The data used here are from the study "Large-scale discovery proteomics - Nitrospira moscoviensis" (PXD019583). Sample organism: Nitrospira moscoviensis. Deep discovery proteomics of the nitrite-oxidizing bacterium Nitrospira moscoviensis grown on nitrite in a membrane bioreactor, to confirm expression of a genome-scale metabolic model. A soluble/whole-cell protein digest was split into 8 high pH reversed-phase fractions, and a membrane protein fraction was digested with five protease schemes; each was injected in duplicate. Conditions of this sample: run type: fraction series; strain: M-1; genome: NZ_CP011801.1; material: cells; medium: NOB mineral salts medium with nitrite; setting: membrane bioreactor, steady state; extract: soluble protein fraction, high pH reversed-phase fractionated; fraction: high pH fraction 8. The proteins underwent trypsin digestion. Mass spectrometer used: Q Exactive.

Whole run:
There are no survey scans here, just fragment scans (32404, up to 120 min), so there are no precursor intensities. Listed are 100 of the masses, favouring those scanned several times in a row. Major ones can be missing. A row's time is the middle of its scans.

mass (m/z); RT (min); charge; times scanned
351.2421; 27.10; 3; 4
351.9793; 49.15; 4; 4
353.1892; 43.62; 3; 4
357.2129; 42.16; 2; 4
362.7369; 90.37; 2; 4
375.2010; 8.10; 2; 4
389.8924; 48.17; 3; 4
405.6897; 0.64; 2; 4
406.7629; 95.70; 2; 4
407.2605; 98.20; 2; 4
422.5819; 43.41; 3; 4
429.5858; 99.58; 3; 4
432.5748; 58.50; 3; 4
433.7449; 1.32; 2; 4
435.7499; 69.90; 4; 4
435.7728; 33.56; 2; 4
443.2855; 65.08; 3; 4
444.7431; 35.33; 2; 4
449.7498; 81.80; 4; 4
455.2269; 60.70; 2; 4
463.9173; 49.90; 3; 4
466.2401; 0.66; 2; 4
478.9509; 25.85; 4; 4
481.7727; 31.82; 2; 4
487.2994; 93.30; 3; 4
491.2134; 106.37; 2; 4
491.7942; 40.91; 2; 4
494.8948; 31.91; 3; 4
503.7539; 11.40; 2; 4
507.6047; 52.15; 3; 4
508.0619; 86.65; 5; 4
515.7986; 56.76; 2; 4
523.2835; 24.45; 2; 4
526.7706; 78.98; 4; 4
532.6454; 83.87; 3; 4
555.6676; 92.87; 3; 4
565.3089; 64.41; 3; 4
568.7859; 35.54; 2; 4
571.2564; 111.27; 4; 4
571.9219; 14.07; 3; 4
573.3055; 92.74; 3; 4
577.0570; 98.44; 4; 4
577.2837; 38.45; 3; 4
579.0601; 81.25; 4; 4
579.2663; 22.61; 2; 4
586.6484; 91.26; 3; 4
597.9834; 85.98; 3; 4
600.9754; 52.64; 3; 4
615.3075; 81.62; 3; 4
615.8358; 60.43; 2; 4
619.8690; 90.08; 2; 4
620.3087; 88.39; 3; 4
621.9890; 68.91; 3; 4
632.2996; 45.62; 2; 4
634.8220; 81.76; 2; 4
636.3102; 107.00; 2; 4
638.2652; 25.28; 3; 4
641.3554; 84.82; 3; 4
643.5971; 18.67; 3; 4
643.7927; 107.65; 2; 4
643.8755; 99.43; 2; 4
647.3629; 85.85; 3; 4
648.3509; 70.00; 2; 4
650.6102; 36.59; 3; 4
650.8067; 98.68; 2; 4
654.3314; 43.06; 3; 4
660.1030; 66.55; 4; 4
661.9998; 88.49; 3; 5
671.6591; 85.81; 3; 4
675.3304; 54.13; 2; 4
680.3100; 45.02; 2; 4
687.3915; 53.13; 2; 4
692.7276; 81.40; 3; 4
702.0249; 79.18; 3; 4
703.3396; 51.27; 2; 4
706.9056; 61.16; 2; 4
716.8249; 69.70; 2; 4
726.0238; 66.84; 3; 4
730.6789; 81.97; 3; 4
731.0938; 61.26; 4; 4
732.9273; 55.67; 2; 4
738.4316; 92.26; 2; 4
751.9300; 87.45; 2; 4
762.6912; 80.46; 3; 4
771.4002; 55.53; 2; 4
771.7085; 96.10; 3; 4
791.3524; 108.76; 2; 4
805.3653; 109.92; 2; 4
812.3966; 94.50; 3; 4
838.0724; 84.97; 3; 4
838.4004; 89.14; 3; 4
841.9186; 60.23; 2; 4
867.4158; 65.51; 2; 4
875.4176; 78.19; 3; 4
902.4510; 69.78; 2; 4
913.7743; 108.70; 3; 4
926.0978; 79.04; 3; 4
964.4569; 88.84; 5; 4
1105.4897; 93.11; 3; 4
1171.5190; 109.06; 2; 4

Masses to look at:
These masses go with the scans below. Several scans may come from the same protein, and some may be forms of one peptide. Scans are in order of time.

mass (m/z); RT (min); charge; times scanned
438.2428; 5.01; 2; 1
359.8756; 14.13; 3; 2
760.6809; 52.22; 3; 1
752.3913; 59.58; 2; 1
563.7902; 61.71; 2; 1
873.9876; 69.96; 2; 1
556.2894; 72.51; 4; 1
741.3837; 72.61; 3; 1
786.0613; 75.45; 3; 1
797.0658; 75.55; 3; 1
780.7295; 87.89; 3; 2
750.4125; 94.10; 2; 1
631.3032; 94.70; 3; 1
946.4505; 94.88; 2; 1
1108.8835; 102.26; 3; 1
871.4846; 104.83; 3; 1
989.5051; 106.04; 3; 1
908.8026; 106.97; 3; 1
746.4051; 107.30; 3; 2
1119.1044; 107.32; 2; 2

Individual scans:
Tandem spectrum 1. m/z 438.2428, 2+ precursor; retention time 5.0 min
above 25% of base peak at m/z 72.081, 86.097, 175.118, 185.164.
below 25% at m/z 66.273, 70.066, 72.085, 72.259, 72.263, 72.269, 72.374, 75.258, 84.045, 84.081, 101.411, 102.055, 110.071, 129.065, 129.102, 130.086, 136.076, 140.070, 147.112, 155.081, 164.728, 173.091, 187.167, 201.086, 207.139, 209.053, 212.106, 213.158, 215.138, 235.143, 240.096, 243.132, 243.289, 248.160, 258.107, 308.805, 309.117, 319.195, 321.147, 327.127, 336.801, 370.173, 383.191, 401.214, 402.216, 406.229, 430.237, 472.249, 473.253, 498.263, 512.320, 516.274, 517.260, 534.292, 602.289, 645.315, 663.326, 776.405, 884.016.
Plausible peptides: {"VLEQSATK": "firm, 99%"}
Source protein: LPS-assembly protein LptD (NITMOv2_1443, A0A0K2GA99)
Fragment ions:
m/z 72.081: imm V
m/z 86.097: imm L/I
m/z 185.164: a_2
m/z 129.102: y_1-H2O
m/z 663.326: y_6
m/z 534.292: y_5
m/z 213.158: b_2
m/z 84.081: imm K-NH3
m/z 406.229: y_4
m/z 776.405: y_7
m/z 645.315: y_6-H2O
m/z 147.112: y_1
m/z 102.055: imm E
m/z 248.160: y_2
m/z 173.091: internal AT
m/z 319.195: y_3
m/z 240.096: internal EQ-H2O
m/z 84.045: imm E-H2O
m/z 130.086: y_1-NH3
m/z 155.081: internal AT-H2O
m/z 215.138: internal LE-CO
m/z 516.274: y_5-H2O
m/z 258.107: internal EQ
m/z 243.132: internal LE
m/z 517.260: y_5-NH3

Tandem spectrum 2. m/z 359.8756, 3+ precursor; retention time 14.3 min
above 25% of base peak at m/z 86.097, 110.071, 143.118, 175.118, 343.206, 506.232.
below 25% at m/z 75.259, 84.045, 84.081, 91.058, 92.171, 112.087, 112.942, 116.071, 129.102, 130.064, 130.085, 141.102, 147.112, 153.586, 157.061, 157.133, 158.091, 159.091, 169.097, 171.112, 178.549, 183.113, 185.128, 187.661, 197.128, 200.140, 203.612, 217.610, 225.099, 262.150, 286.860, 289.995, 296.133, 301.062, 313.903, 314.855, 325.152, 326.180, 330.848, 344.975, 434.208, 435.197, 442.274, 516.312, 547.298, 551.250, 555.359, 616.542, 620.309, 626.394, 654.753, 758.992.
Plausible peptides: {"QVSHAIVPAR": "firm, 99%"}
Source protein: Glucose-6-phosphate isomerase (NITMOv2_0275, A0A0K2G769)
Fragment ions:
m/z 175.118: y_1
m/z 86.097: imm L/I
m/z 343.206: y_3
m/z 110.071: imm H
m/z 506.232: b_5-NH3
m/z 84.045: imm Q-NH3
m/z 435.197: b_4-NH3
m/z 141.102: internal PA-CO
m/z 217.610: b_4-H2O²⁺
m/z 326.180: y_3-NH3
m/z 157.133: internal AI-CO
m/z 442.274: y_4
m/z 555.359: y_5
m/z 112.087: imm R-NH3
m/z 158.091: y_1-NH3
m/z 434.208: b_4-H2O
m/z 185.128: internal AI
m/z 626.394: y_6
m/z 200.140: a_2
m/z 169.097: internal PA
m/z 197.128: internal VP
m/z 296.133: internal SHA

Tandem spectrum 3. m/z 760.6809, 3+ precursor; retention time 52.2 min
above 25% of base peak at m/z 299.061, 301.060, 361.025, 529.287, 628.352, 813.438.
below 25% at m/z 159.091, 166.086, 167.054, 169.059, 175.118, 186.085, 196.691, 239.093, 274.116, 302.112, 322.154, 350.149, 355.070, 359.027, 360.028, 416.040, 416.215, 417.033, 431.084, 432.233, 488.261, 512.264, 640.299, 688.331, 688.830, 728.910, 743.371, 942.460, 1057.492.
Plausible peptides: {"VKEGTFTNC[Carbamidomethyl]DADEGQVPAWR": "good, 90%"}
Source protein: LPS-assembly protein LptD (NITMOv2_1443, A0A0K2GA99)
Fragment ions:
m/z 529.287: y_4
m/z 813.438: y_7
m/z 628.352: y_5
m/z 175.118: y_1
m/z 432.233: y_3
m/z 159.091: imm W
m/z 942.460: y_8
m/z 512.264: y_4-NH3
m/z 1057.492: y_9
m/z 416.215: internal KEGT

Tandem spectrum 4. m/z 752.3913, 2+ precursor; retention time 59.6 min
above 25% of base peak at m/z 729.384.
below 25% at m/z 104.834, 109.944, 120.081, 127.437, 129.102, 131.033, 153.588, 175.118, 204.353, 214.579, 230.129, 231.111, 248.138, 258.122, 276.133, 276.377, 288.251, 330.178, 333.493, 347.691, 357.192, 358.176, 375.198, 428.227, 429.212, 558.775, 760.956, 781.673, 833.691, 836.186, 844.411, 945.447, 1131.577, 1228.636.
Plausible peptides: {"QFVAITDPGTGLER": "good, 90%"}
Source protein: Glucose-6-phosphate isomerase (NITMOv2_0275, A0A0K2G769)
Fragment ions:
m/z 729.384: y_7
m/z 358.176: b_3-NH3
m/z 248.138: a_2
m/z 945.447: y_9
m/z 175.118: y_1
m/z 276.133: b_2
m/z 120.081: imm F
m/z 375.198: b_3
m/z 1228.636: y_12
m/z 258.122: b_2-H2O
m/z 429.212: b_4-NH3
m/z 357.192: b_3-H2O
m/z 428.227: b_4-H2O
m/z 844.411: y_8

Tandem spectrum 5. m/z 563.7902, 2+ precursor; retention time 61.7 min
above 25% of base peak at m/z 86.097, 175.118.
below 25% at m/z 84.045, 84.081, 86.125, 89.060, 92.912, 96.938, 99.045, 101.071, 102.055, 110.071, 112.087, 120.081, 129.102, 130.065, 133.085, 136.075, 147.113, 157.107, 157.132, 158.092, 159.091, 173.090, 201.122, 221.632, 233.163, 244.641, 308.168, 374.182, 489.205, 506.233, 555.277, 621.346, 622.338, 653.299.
Plausible peptides: {"RFSDFWLR": "good, 90%"}
Source protein: LPS-assembly protein LptD (NITMOv2_1443, A0A0K2GA99)
Fragment ions:
m/z 86.097: imm L/I
m/z 175.118: y_1
m/z 555.277: parent-NH3²⁺
m/z 120.081: imm F
m/z 159.091: imm W
m/z 621.346: y_4
m/z 506.233: b_4
m/z 112.087: imm R-NH3
m/z 158.092: y_1-NH3
m/z 653.299: b_5
m/z 157.107: y_1-H2O
m/z 489.205: b_4-NH3
m/z 374.182: b_3-NH3

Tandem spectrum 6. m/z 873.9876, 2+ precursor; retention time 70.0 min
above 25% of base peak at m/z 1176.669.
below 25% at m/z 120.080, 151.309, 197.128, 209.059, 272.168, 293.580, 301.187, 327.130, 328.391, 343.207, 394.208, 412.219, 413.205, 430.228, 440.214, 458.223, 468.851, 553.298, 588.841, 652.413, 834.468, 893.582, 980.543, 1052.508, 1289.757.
Plausible peptides: {"EGTGLIPVAQEPLVAPR": "good, 90%"}
Source protein: Glucose-6-phosphate isomerase (NITMOv2_0275, A0A0K2G769)
Fragment ions:
m/z 1176.669: y_11
m/z 327.130: b_4-H2O
m/z 652.413: y_6
m/z 440.214: b_5-H2O
m/z 980.543: y_9
m/z 458.223: b_5
m/z 553.298: b_6-H2O
m/z 343.207: y_3
m/z 430.228: a_5
m/z 272.168: y_2
m/z 588.841: y_11²⁺
m/z 1289.757: y_12
m/z 197.128: internal PV

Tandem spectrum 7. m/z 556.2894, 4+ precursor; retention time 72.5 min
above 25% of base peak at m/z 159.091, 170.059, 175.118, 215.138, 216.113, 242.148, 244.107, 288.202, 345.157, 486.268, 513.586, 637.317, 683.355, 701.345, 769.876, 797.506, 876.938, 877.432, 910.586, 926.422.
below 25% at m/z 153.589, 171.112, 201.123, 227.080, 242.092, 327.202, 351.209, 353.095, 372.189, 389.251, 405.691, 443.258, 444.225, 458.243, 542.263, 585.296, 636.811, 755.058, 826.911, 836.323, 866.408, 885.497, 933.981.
Plausible peptides: {"LGWLTLHEQMPERVDELR": "good, 90%"}
Source protein: Glucose-6-phosphate isomerase (NITMOv2_0275, A0A0K2G769)
Fragment ions:
m/z 159.091: imm W
m/z 175.118: y_1
m/z 769.876: y_12²⁺
m/z 683.355: b_17³⁺
m/z 701.345: y_11²⁺
m/z 288.202: y_2
m/z 513.586: y_12³⁺
m/z 637.317: y_10²⁺+i
m/z 876.938: y_14²⁺
m/z 636.811: y_10²⁺
m/z 171.112: b_2
m/z 458.243: internal GWLT

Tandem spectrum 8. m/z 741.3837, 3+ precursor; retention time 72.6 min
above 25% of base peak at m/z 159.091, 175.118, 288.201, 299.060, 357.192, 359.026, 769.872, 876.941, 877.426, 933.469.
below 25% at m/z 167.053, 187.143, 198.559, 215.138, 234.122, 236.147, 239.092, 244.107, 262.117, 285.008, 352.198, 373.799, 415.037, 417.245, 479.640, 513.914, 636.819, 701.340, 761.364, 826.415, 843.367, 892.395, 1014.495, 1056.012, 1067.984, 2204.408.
Same neutral mass as scan 7, at another charge and at about the same time. Recurring here: that scan's y_1, y_2, y_10²⁺, y_11²⁺, y_12²⁺ and y_14²⁺.
Plausible peptides: {"LGWLTLHEQMPERVDELR": "firm, 99%"}
Source protein: Glucose-6-phosphate isomerase (NITMOv2_0275, A0A0K2G769)
Fragment ions:
m/z 159.091: imm W
m/z 876.941: y_14²⁺
m/z 288.201: y_2
m/z 175.118: y_1
m/z 769.872: y_12²⁺
m/z 933.469: y_15²⁺
m/z 357.192: b_3
m/z 701.340: y_11²⁺
m/z 826.415: y_13²⁺
m/z 417.245: y_3
m/z 244.107: internal GW
m/z 761.364: y_12-NH3²⁺
m/z 636.819: y_10²⁺
m/z 187.143: internal LT-CO
m/z 352.198: internal TLH
m/z 215.138: internal LT

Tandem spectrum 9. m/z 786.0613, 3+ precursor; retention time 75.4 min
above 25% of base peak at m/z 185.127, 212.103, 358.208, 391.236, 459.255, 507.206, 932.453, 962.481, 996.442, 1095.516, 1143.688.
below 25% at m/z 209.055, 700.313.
Plausible peptides: {"IADQVNHM[Oxidation]AVLWGFAEVTPNK": "good, 90%"}
Source protein: ATP synthase epsilon chain (atpC, A0A0K2G708)
Fragment ions:
m/z 358.208: y_3
m/z 962.481: y_9
m/z 1095.516: b_10
m/z 459.255: y_4
m/z 996.442: b_9
m/z 212.103: internal PN
m/z 185.127: b_2
m/z 932.453: b_9-CH4SO

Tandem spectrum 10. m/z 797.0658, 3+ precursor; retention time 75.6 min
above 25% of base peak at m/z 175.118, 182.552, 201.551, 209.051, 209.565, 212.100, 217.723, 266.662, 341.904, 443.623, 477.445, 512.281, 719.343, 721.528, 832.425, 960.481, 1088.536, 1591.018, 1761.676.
Plausible peptides: {"ANVNLVSDPNYLQQLSNSGAQR with an M+1 precursor": "good, 90%"}
Source protein: LPS-assembly protein LptD (NITMOv2_1443, A0A0K2GA99)
Fragment ions:
m/z 719.343: y_7
m/z 832.425: y_8
m/z 512.281: b_5
m/z 960.481: y_9
m/z 175.118: y_1
m/z 1088.536: y_10
m/z 212.100: internal PN

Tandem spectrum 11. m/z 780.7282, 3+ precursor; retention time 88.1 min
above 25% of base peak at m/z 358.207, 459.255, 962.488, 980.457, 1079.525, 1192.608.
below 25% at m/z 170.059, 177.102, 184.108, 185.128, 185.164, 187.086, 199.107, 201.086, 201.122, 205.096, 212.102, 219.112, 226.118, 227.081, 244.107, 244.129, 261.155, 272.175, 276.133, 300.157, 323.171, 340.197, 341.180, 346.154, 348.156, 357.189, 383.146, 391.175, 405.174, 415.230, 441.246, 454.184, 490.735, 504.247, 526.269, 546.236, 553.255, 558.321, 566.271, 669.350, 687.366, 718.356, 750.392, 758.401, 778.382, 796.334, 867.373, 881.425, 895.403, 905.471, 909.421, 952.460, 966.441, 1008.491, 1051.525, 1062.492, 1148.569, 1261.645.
Against scan 9, this peptide measures about 16.00 Da lighter. The peaks in common include that scan's b_2, y_3, y_4 and y_9. Moved by the same mass: scan 9's b_9 to 980.457, b_10 to 1079.525.
Plausible peptides: {"IADQVNHMAVLWGFAEVTPNK": "firm, 99%"}
Source protein: ATP synthase epsilon chain (atpC, A0A0K2G708)
Fragment ions:
m/z 358.207: y_3
m/z 1079.525: b_10
m/z 980.457: b_9
m/z 459.255: y_4
m/z 962.488: y_9
m/z 1192.608: b_11
m/z 758.401: y_7
m/z 909.421: b_8
m/z 212.102: internal PN
m/z 261.155: y_2
m/z 687.366: y_6
m/z 1148.569: y_10
m/z 778.382: b_7
m/z 905.471: y_8
m/z 244.107: internal WG
m/z 341.180: y_3-NH3
m/z 558.321: y_5
m/z 201.086: internal AE
m/z 185.128: b_2
m/z 340.197: y_3-H2O
m/z 441.246: y_4-H2O
m/z 1051.525: a_10
m/z 405.174: internal GFAE
m/z 300.157: b_3
m/z 1062.492: b_10-NH3
m/z 276.133: internal GFA
m/z 718.356: b_13²⁺
m/z 177.102: internal GF-CO
m/z 219.112: internal FA
m/z 201.122: internal VT
m/z 244.129: y_2-NH3
m/z 199.107: internal TP
m/z 205.096: internal GF
m/z 348.156: internal FAE
m/z 881.425: a_8
m/z 490.735: b_9²⁺
m/z 669.350: y_6-H2O
m/z 391.175: internal WGF
m/z 454.184: internal NHMA
m/z 566.271: y_10-NH3²⁺
m/z 1261.645: y_11
m/z 357.189: internal LWG
m/z 952.460: a_9
m/z 184.108: internal PN-CO
m/z 383.146: internal NHM

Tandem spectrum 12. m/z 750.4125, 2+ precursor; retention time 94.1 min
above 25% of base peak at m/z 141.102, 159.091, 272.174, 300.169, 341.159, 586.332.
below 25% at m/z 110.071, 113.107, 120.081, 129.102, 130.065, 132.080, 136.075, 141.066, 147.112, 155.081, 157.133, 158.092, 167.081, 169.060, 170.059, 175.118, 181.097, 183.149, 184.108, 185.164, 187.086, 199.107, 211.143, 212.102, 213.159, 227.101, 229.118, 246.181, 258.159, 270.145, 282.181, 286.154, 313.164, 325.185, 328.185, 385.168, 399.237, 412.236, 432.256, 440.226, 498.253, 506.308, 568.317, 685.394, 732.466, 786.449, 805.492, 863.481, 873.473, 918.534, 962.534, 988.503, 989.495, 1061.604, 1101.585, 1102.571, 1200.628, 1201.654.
Plausible peptides: {"LWVLDSTVPGWVK": "firm, 99%"}
Source protein: Glucose-6-phosphate isomerase (NITMOv2_0275, A0A0K2G769)
Fragment ions:
m/z 300.169: b_2
m/z 586.332: y_5
m/z 272.174: a_2
m/z 341.159: internal PGW
m/z 159.091: imm W
m/z 440.226: internal VPGW
m/z 185.164: internal VL-CO
m/z 399.237: b_3
m/z 129.102: y_1-H2O
m/z 988.503: y_9
m/z 213.159: internal VL
m/z 873.473: y_8
m/z 258.159: internal WV-CO
m/z 1101.585: y_10
m/z 328.185: internal VLD
m/z 147.112: y_1
m/z 432.256: y_3
m/z 286.154: internal WV
m/z 246.181: y_2
m/z 685.394: y_6
m/z 229.118: internal LD
m/z 155.081: internal PG
m/z 786.449: y_7

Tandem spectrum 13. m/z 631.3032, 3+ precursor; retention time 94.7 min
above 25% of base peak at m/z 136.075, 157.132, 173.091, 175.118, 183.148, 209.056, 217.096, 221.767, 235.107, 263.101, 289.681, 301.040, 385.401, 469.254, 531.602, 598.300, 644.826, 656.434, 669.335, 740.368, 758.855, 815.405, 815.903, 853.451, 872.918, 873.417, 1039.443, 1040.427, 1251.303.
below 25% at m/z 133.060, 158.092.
Plausible peptides: {"FDLNDRYDLAAEFFR": "firm, 99%"}
Source protein: Glucose-6-phosphate isomerase (NITMOv2_0275, A0A0K2G769)
Fragment ions:
m/z 815.903: y_13²⁺+i
m/z 815.405: y_13²⁺
m/z 235.107: a_2
m/z 873.417: y_14²⁺+i
m/z 136.075: imm Y
m/z 598.300: y_4
m/z 175.118: y_1
m/z 469.254: y_3
m/z 263.101: b_2
m/z 1039.443: b_8
m/z 669.335: y_5
m/z 758.855: y_12²⁺
m/z 740.368: y_6
m/z 872.918: y_14²⁺
m/z 853.451: y_7
m/z 158.092: y_1-NH3

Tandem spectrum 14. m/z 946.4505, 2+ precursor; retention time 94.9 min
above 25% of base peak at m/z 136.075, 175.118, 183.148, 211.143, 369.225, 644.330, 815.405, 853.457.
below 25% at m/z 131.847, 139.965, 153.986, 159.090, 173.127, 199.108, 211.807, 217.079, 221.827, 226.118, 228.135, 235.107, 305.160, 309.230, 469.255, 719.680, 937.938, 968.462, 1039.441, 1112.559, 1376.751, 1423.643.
Same neutral mass as scan 13, at another charge and at about the same time. Shared peaks include scan 13's b_8, y_1, y_3, y_7 and y_13²⁺.
Plausible peptides: {"FDLNDRYDLAAEFFR": "good, 90%"}
Source protein: Glucose-6-phosphate isomerase (NITMOv2_0275, A0A0K2G769)
Fragment ions:
m/z 815.405: y_13²⁺
m/z 175.118: y_1
m/z 644.330: y_10²⁺
m/z 853.457: y_7
m/z 136.075: imm Y
m/z 469.255: y_3
m/z 1039.441: b_8
m/z 1423.643: b_12
m/z 305.160: y_2-NH3
m/z 937.938: parent-NH3²⁺
m/z 235.107: a_2
m/z 228.135: internal LN

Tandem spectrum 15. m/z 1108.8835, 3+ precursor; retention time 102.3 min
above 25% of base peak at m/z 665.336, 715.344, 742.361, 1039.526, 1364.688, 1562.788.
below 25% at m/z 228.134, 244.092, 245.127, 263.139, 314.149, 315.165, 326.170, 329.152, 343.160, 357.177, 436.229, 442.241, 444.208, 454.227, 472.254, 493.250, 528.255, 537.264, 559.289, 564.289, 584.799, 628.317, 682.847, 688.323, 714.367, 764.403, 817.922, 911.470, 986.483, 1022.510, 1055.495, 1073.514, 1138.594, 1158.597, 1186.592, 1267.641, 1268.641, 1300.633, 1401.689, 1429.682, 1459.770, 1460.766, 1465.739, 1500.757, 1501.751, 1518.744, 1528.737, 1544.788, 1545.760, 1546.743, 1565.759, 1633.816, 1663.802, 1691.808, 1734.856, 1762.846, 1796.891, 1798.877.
Plausible peptides: {"RGDIWNPFSLNEVYAPTPEVQFVTAGGGFR": "firm, 99%"}
Source protein: LPS-assembly protein LptD (NITMOv2_1443, A0A0K2GA99)
Fragment ions:
m/z 1562.788: y_15
m/z 742.361: b_6
m/z 715.344: b_12²⁺
m/z 1364.688: y_13
m/z 665.336: y_7
m/z 1039.526: y_10
m/z 911.470: y_9
m/z 1429.682: b_12
m/z 682.847: y_13²⁺
m/z 244.092: internal NE
m/z 986.483: b_8
m/z 1734.856: a_15
m/z 1762.846: b_15
m/z 764.403: y_8
m/z 1138.594: y_11
m/z 1186.592: b_10
m/z 1796.891: y_17
m/z 1633.816: y_16
m/z 628.317: b_5
m/z 326.170: internal PEV
m/z 1528.737: b_13
m/z 688.323: internal PFSLNE
m/z 493.250: y_5
m/z 1691.808: b_14
m/z 1073.514: b_9
m/z 564.289: y_6
m/z 343.160: internal NEV
m/z 329.152: b_3
m/z 1055.495: b_9-H2O
m/z 454.227: internal PEVQ
m/z 1544.788: y_15-H2O
m/z 1465.739: y_14
m/z 1545.760: y_15-NH3
m/z 1158.597: a_10
m/z 1300.633: b_11
m/z 442.241: b_4
m/z 228.134: internal LN
m/z 357.177: internal LNE
m/z 584.799: b_10-H2O²⁺
m/z 1022.510: y_10-NH3
m/z 528.255: b_9-H2O²⁺
m/z 245.127: internal PF
m/z 315.165: internal SLN
m/z 1501.751: a_13+i
m/z 1268.641: y_12+i
m/z 537.264: b_9²⁺
m/z 1401.689: a_12
m/z 714.367: a_6
m/z 1267.641: y_12
m/z 1500.757: a_13
m/z 263.139: internal VY
m/z 559.289: internal PFSLN
m/z 444.208: internal SLNE
m/z 436.229: y_4

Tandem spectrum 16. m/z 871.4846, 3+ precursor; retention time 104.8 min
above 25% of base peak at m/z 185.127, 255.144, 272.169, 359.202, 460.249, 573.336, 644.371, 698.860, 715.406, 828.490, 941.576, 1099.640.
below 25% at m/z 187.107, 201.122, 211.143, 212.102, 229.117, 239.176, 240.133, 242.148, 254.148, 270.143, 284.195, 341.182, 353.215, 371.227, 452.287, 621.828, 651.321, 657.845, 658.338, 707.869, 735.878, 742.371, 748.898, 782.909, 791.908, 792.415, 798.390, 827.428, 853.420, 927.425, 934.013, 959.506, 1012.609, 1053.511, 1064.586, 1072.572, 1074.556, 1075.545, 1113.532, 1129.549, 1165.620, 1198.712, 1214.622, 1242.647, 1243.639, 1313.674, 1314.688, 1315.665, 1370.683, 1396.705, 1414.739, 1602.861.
Plausible peptides: {"IAVSVEFGRDPAATVSALLAALTSPR": "firm, 99%"}
Source protein: Glucose-6-phosphate isomerase (NITMOv2_0275, A0A0K2G769)
Fragment ions:
m/z 715.406: y_7
m/z 828.490: y_8
m/z 1099.640: y_11
m/z 359.202: y_3
m/z 644.371: y_6
m/z 185.127: b_2
m/z 460.249: y_4
m/z 698.860: b_14-H2O²⁺
m/z 573.336: y_5
m/z 941.576: y_9
m/z 272.169: y_2
m/z 255.144: y_2-NH3
m/z 353.215: b_4-H2O
m/z 1314.688: b_13+i
m/z 792.415: b_16-NH3²⁺
m/z 1012.609: y_10
m/z 1313.674: b_13
m/z 1074.556: b_10
m/z 707.869: b_14²⁺
m/z 201.122: internal TV
m/z 827.428: b_17-H2O²⁺
m/z 371.227: b_4
m/z 621.828: b_12²⁺
m/z 240.133: internal PAA
m/z 748.898: b_15-NH3²⁺
m/z 791.908: b_16-H2O²⁺
m/z 934.013: y_19²⁺
m/z 341.182: internal PAAT
m/z 1396.705: b_14-H2O
m/z 1198.712: y_12
m/z 284.195: b_3
m/z 1414.739: b_14
m/z 1242.647: b_12
m/z 452.287: b_5-H2O
m/z 229.117: internal VE
m/z 187.107: internal VS

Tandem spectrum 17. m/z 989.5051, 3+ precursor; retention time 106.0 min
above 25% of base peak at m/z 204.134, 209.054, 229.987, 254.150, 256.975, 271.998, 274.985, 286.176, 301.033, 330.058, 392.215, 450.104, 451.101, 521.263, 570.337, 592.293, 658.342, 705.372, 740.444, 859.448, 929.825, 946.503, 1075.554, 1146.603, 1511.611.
Plausible peptides: {"DKTTIMASPSIATFGLWAEQLLAESTGK": "good, 90%"}
Source protein: Glucose-6-phosphate isomerase (NITMOv2_0275, A0A0K2G769)
Fragment ions:
m/z 1075.554: y_10
m/z 705.372: y_7
m/z 392.215: y_4
m/z 592.293: y_6
m/z 521.263: y_5
m/z 1146.603: y_11
m/z 946.503: y_9
m/z 286.176: internal IAT
m/z 658.342: y_12-NH3²⁺
m/z 204.134: y_2

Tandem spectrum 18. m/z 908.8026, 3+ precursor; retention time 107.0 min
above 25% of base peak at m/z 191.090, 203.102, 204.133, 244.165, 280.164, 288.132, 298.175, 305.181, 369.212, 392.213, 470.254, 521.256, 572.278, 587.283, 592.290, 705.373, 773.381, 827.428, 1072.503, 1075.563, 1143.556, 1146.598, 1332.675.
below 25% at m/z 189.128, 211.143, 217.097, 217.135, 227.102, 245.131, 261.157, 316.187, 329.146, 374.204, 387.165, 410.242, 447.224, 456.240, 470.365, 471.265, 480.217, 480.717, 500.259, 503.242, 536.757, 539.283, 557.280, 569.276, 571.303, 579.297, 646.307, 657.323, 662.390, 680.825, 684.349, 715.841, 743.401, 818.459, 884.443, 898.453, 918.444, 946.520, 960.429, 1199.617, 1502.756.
Plausible peptides: {"TTIMASPSIATFGLWAEQLLAESTGK with an M+1 precursor": "firm, 99%"}
Source protein: Glucose-6-phosphate isomerase (NITMOv2_0275, A0A0K2G769)
Fragment ions:
m/z 298.175: b_3-H2O
m/z 592.290: y_6
m/z 392.213: y_4
m/z 1146.598: y_11
m/z 705.373: y_7
m/z 204.133: y_2
m/z 1075.563: y_10
m/z 305.181: y_3
m/z 1332.675: y_12
m/z 288.132: y_6-NH3²⁺
m/z 521.256: y_5
m/z 587.283: b_6-H2O
m/z 203.102: b_2
m/z 369.212: internal PSIA
m/z 818.459: y_8
m/z 316.187: b_3
m/z 946.520: y_9
m/z 245.131: internal IM
m/z 447.224: b_4
m/z 217.135: internal IM-CO
m/z 500.259: b_5-H2O
m/z 884.443: b_9-H2O
m/z 503.242: y_5-H2O
m/z 329.146: internal AEQ
m/z 387.165: internal WAE
m/z 374.204: y_4-H2O

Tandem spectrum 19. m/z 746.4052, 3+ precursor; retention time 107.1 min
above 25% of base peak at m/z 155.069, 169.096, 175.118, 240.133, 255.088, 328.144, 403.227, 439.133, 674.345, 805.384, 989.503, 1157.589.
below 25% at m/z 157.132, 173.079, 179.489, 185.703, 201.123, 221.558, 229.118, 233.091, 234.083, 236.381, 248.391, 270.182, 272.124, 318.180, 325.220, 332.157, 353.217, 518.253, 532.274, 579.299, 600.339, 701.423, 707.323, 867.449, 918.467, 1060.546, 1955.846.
Plausible peptides: {"YSVLSLFGLVPAALMGVDVER with an M+1 precursor": "firm, 99%"}
Source protein: Glucose-6-phosphate isomerase (NITMOv2_0275, A0A0K2G769)
Fragment ions:
m/z 674.345: y_6
m/z 1157.589: y_11
m/z 240.133: internal PAA
m/z 805.384: y_7
m/z 169.096: internal PA
m/z 175.118: y_1
m/z 403.227: y_3
m/z 989.503: y_9
m/z 918.467: y_8
m/z 518.253: y_4
m/z 1060.546: y_10
m/z 332.157: b_3-H2O
m/z 272.124: internal GVD
m/z 353.217: internal PAAL
m/z 318.180: internal LFG
m/z 579.299: y_11²⁺
m/z 532.274: b_5-H2O
m/z 233.091: b_2-H2O
m/z 867.449: b_8
m/z 229.118: internal VE
m/z 201.123: internal LS

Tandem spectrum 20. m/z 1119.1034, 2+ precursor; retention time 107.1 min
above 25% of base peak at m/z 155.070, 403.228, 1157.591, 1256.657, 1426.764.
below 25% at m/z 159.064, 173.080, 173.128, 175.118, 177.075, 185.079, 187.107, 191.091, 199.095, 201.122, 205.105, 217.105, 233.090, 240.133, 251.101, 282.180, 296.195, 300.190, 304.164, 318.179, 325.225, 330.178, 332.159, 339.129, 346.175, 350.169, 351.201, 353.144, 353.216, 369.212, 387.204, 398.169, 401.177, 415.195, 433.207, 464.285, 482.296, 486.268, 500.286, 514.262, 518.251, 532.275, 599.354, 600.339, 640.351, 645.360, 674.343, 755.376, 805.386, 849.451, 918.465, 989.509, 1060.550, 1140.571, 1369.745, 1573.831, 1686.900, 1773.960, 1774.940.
Plausible peptides: {"YSVLSLFGLVPAALMGVDVER with an M+1 precursor": "firm, 99%"}
Source protein: Glucose-6-phosphate isomerase (NITMOv2_0275, A0A0K2G769)
Fragment ions:
m/z 1157.591: y_11
m/z 1426.764: y_14
m/z 403.228: y_3
m/z 1256.657: y_12
m/z 1573.831: y_15
m/z 332.159: b_3-H2O
m/z 175.118: y_1
m/z 1369.745: y_13
m/z 1773.960: y_17
m/z 282.180: internal SVL-H2O
m/z 350.169: b_3
m/z 251.101: b_2
m/z 387.204: internal AALM
m/z 1686.900: y_16
m/z 233.090: b_2-H2O
m/z 532.275: b_5-H2O
m/z 1140.571: y_11-NH3
m/z 300.190: internal SVL
m/z 674.343: y_6
m/z 201.122: internal LS
m/z 318.179: internal LFG
m/z 989.509: y_9
m/z 353.216: internal PAAL
m/z 805.386: y_7
m/z 304.164: y_2
m/z 918.465: y_8
m/z 518.251: y_4
m/z 187.107: internal SV
m/z 1060.550: y_10
m/z 645.360: b_6-H2O
m/z 173.128: internal LS-CO
m/z 240.133: internal PAA
m/z 849.451: b_8-H2O

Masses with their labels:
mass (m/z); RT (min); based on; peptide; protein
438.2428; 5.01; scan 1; VLEQSATK; LPS-assembly protein LptD (A0A0K2GA99)
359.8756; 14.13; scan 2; QVSHAIVPAR; Glucose-6-phosphate isomerase (A0A0K2G769)
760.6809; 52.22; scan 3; VKEGTFTNC[Carbamidomethyl]DADEGQVPAWR; LPS-assembly protein LptD (A0A0K2GA99)
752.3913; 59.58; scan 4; QFVAITDPGTGLER; Glucose-6-phosphate isomerase (A0A0K2G769)
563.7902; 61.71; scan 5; RFSDFWLR; LPS-assembly protein LptD (A0A0K2GA99)
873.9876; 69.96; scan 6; EGTGLIPVAQEPLVAPR; Glucose-6-phosphate isomerase (A0A0K2G769)
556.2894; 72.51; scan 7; LGWLTLHEQMPERVDELR; Glucose-6-phosphate isomerase (A0A0K2G769)
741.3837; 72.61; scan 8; LGWLTLHEQMPERVDELR; Glucose-6-phosphate isomerase (A0A0K2G769)
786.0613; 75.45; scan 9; IADQVNHM[Oxidation]AVLWGFAEVTPNK; atpC
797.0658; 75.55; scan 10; ANVNLVSDPNYLQQLSNSGAQR with an M+1 precursor; LPS-assembly protein LptD (A0A0K2GA99)
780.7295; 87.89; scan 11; IADQVNHMAVLWGFAEVTPNK; atpC
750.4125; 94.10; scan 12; LWVLDSTVPGWVK; Glucose-6-phosphate isomerase (A0A0K2G769)
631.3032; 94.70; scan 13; FDLNDRYDLAAEFFR; Glucose-6-phosphate isomerase (A0A0K2G769)
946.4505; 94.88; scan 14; FDLNDRYDLAAEFFR; Glucose-6-phosphate isomerase (A0A0K2G769)
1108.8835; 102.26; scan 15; RGDIWNPFSLNEVYAPTPEVQFVTAGGGFR; LPS-assembly protein LptD (A0A0K2GA99)
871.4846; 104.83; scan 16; IAVSVEFGRDPAATVSALLAALTSPR; Glucose-6-phosphate isomerase (A0A0K2G769)
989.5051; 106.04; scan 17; DKTTIMASPSIATFGLWAEQLLAESTGK; Glucose-6-phosphate isomerase (A0A0K2G769)
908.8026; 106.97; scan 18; TTIMASPSIATFGLWAEQLLAESTGK with an M+1 precursor; Glucose-6-phosphate isomerase (A0A0K2G769)
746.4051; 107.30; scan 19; YSVLSLFGLVPAALMGVDVER with an M+1 precursor; Glucose-6-phosphate isomerase (A0A0K2G769)
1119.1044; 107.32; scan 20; YSVLSLFGLVPAALMGVDVER with an M+1 precursor; Glucose-6-phosphate isomerase (A0A0K2G769)

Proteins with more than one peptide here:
- Scans 1, 3, 5, 10 and 15: 5 peptides of LPS-assembly protein LptD (NITMOv2_1443, A0A0K2GA99). These scans cover residues 149-168, 318-339, 530-537, 588-595 and 679-708 of its 813 residues.
- Scans 2, 4, 6, 7, 8, 12, 13, 14, 16, 17, 18, 19 and 20: 10 peptides of Glucose-6-phosphate isomerase (NITMOv2_0275, A0A0K2G769). These scans cover residues 52-69, 111-133, 170-183, 204-224, 262-306, 344-358 and 522-547 of its 564 residues.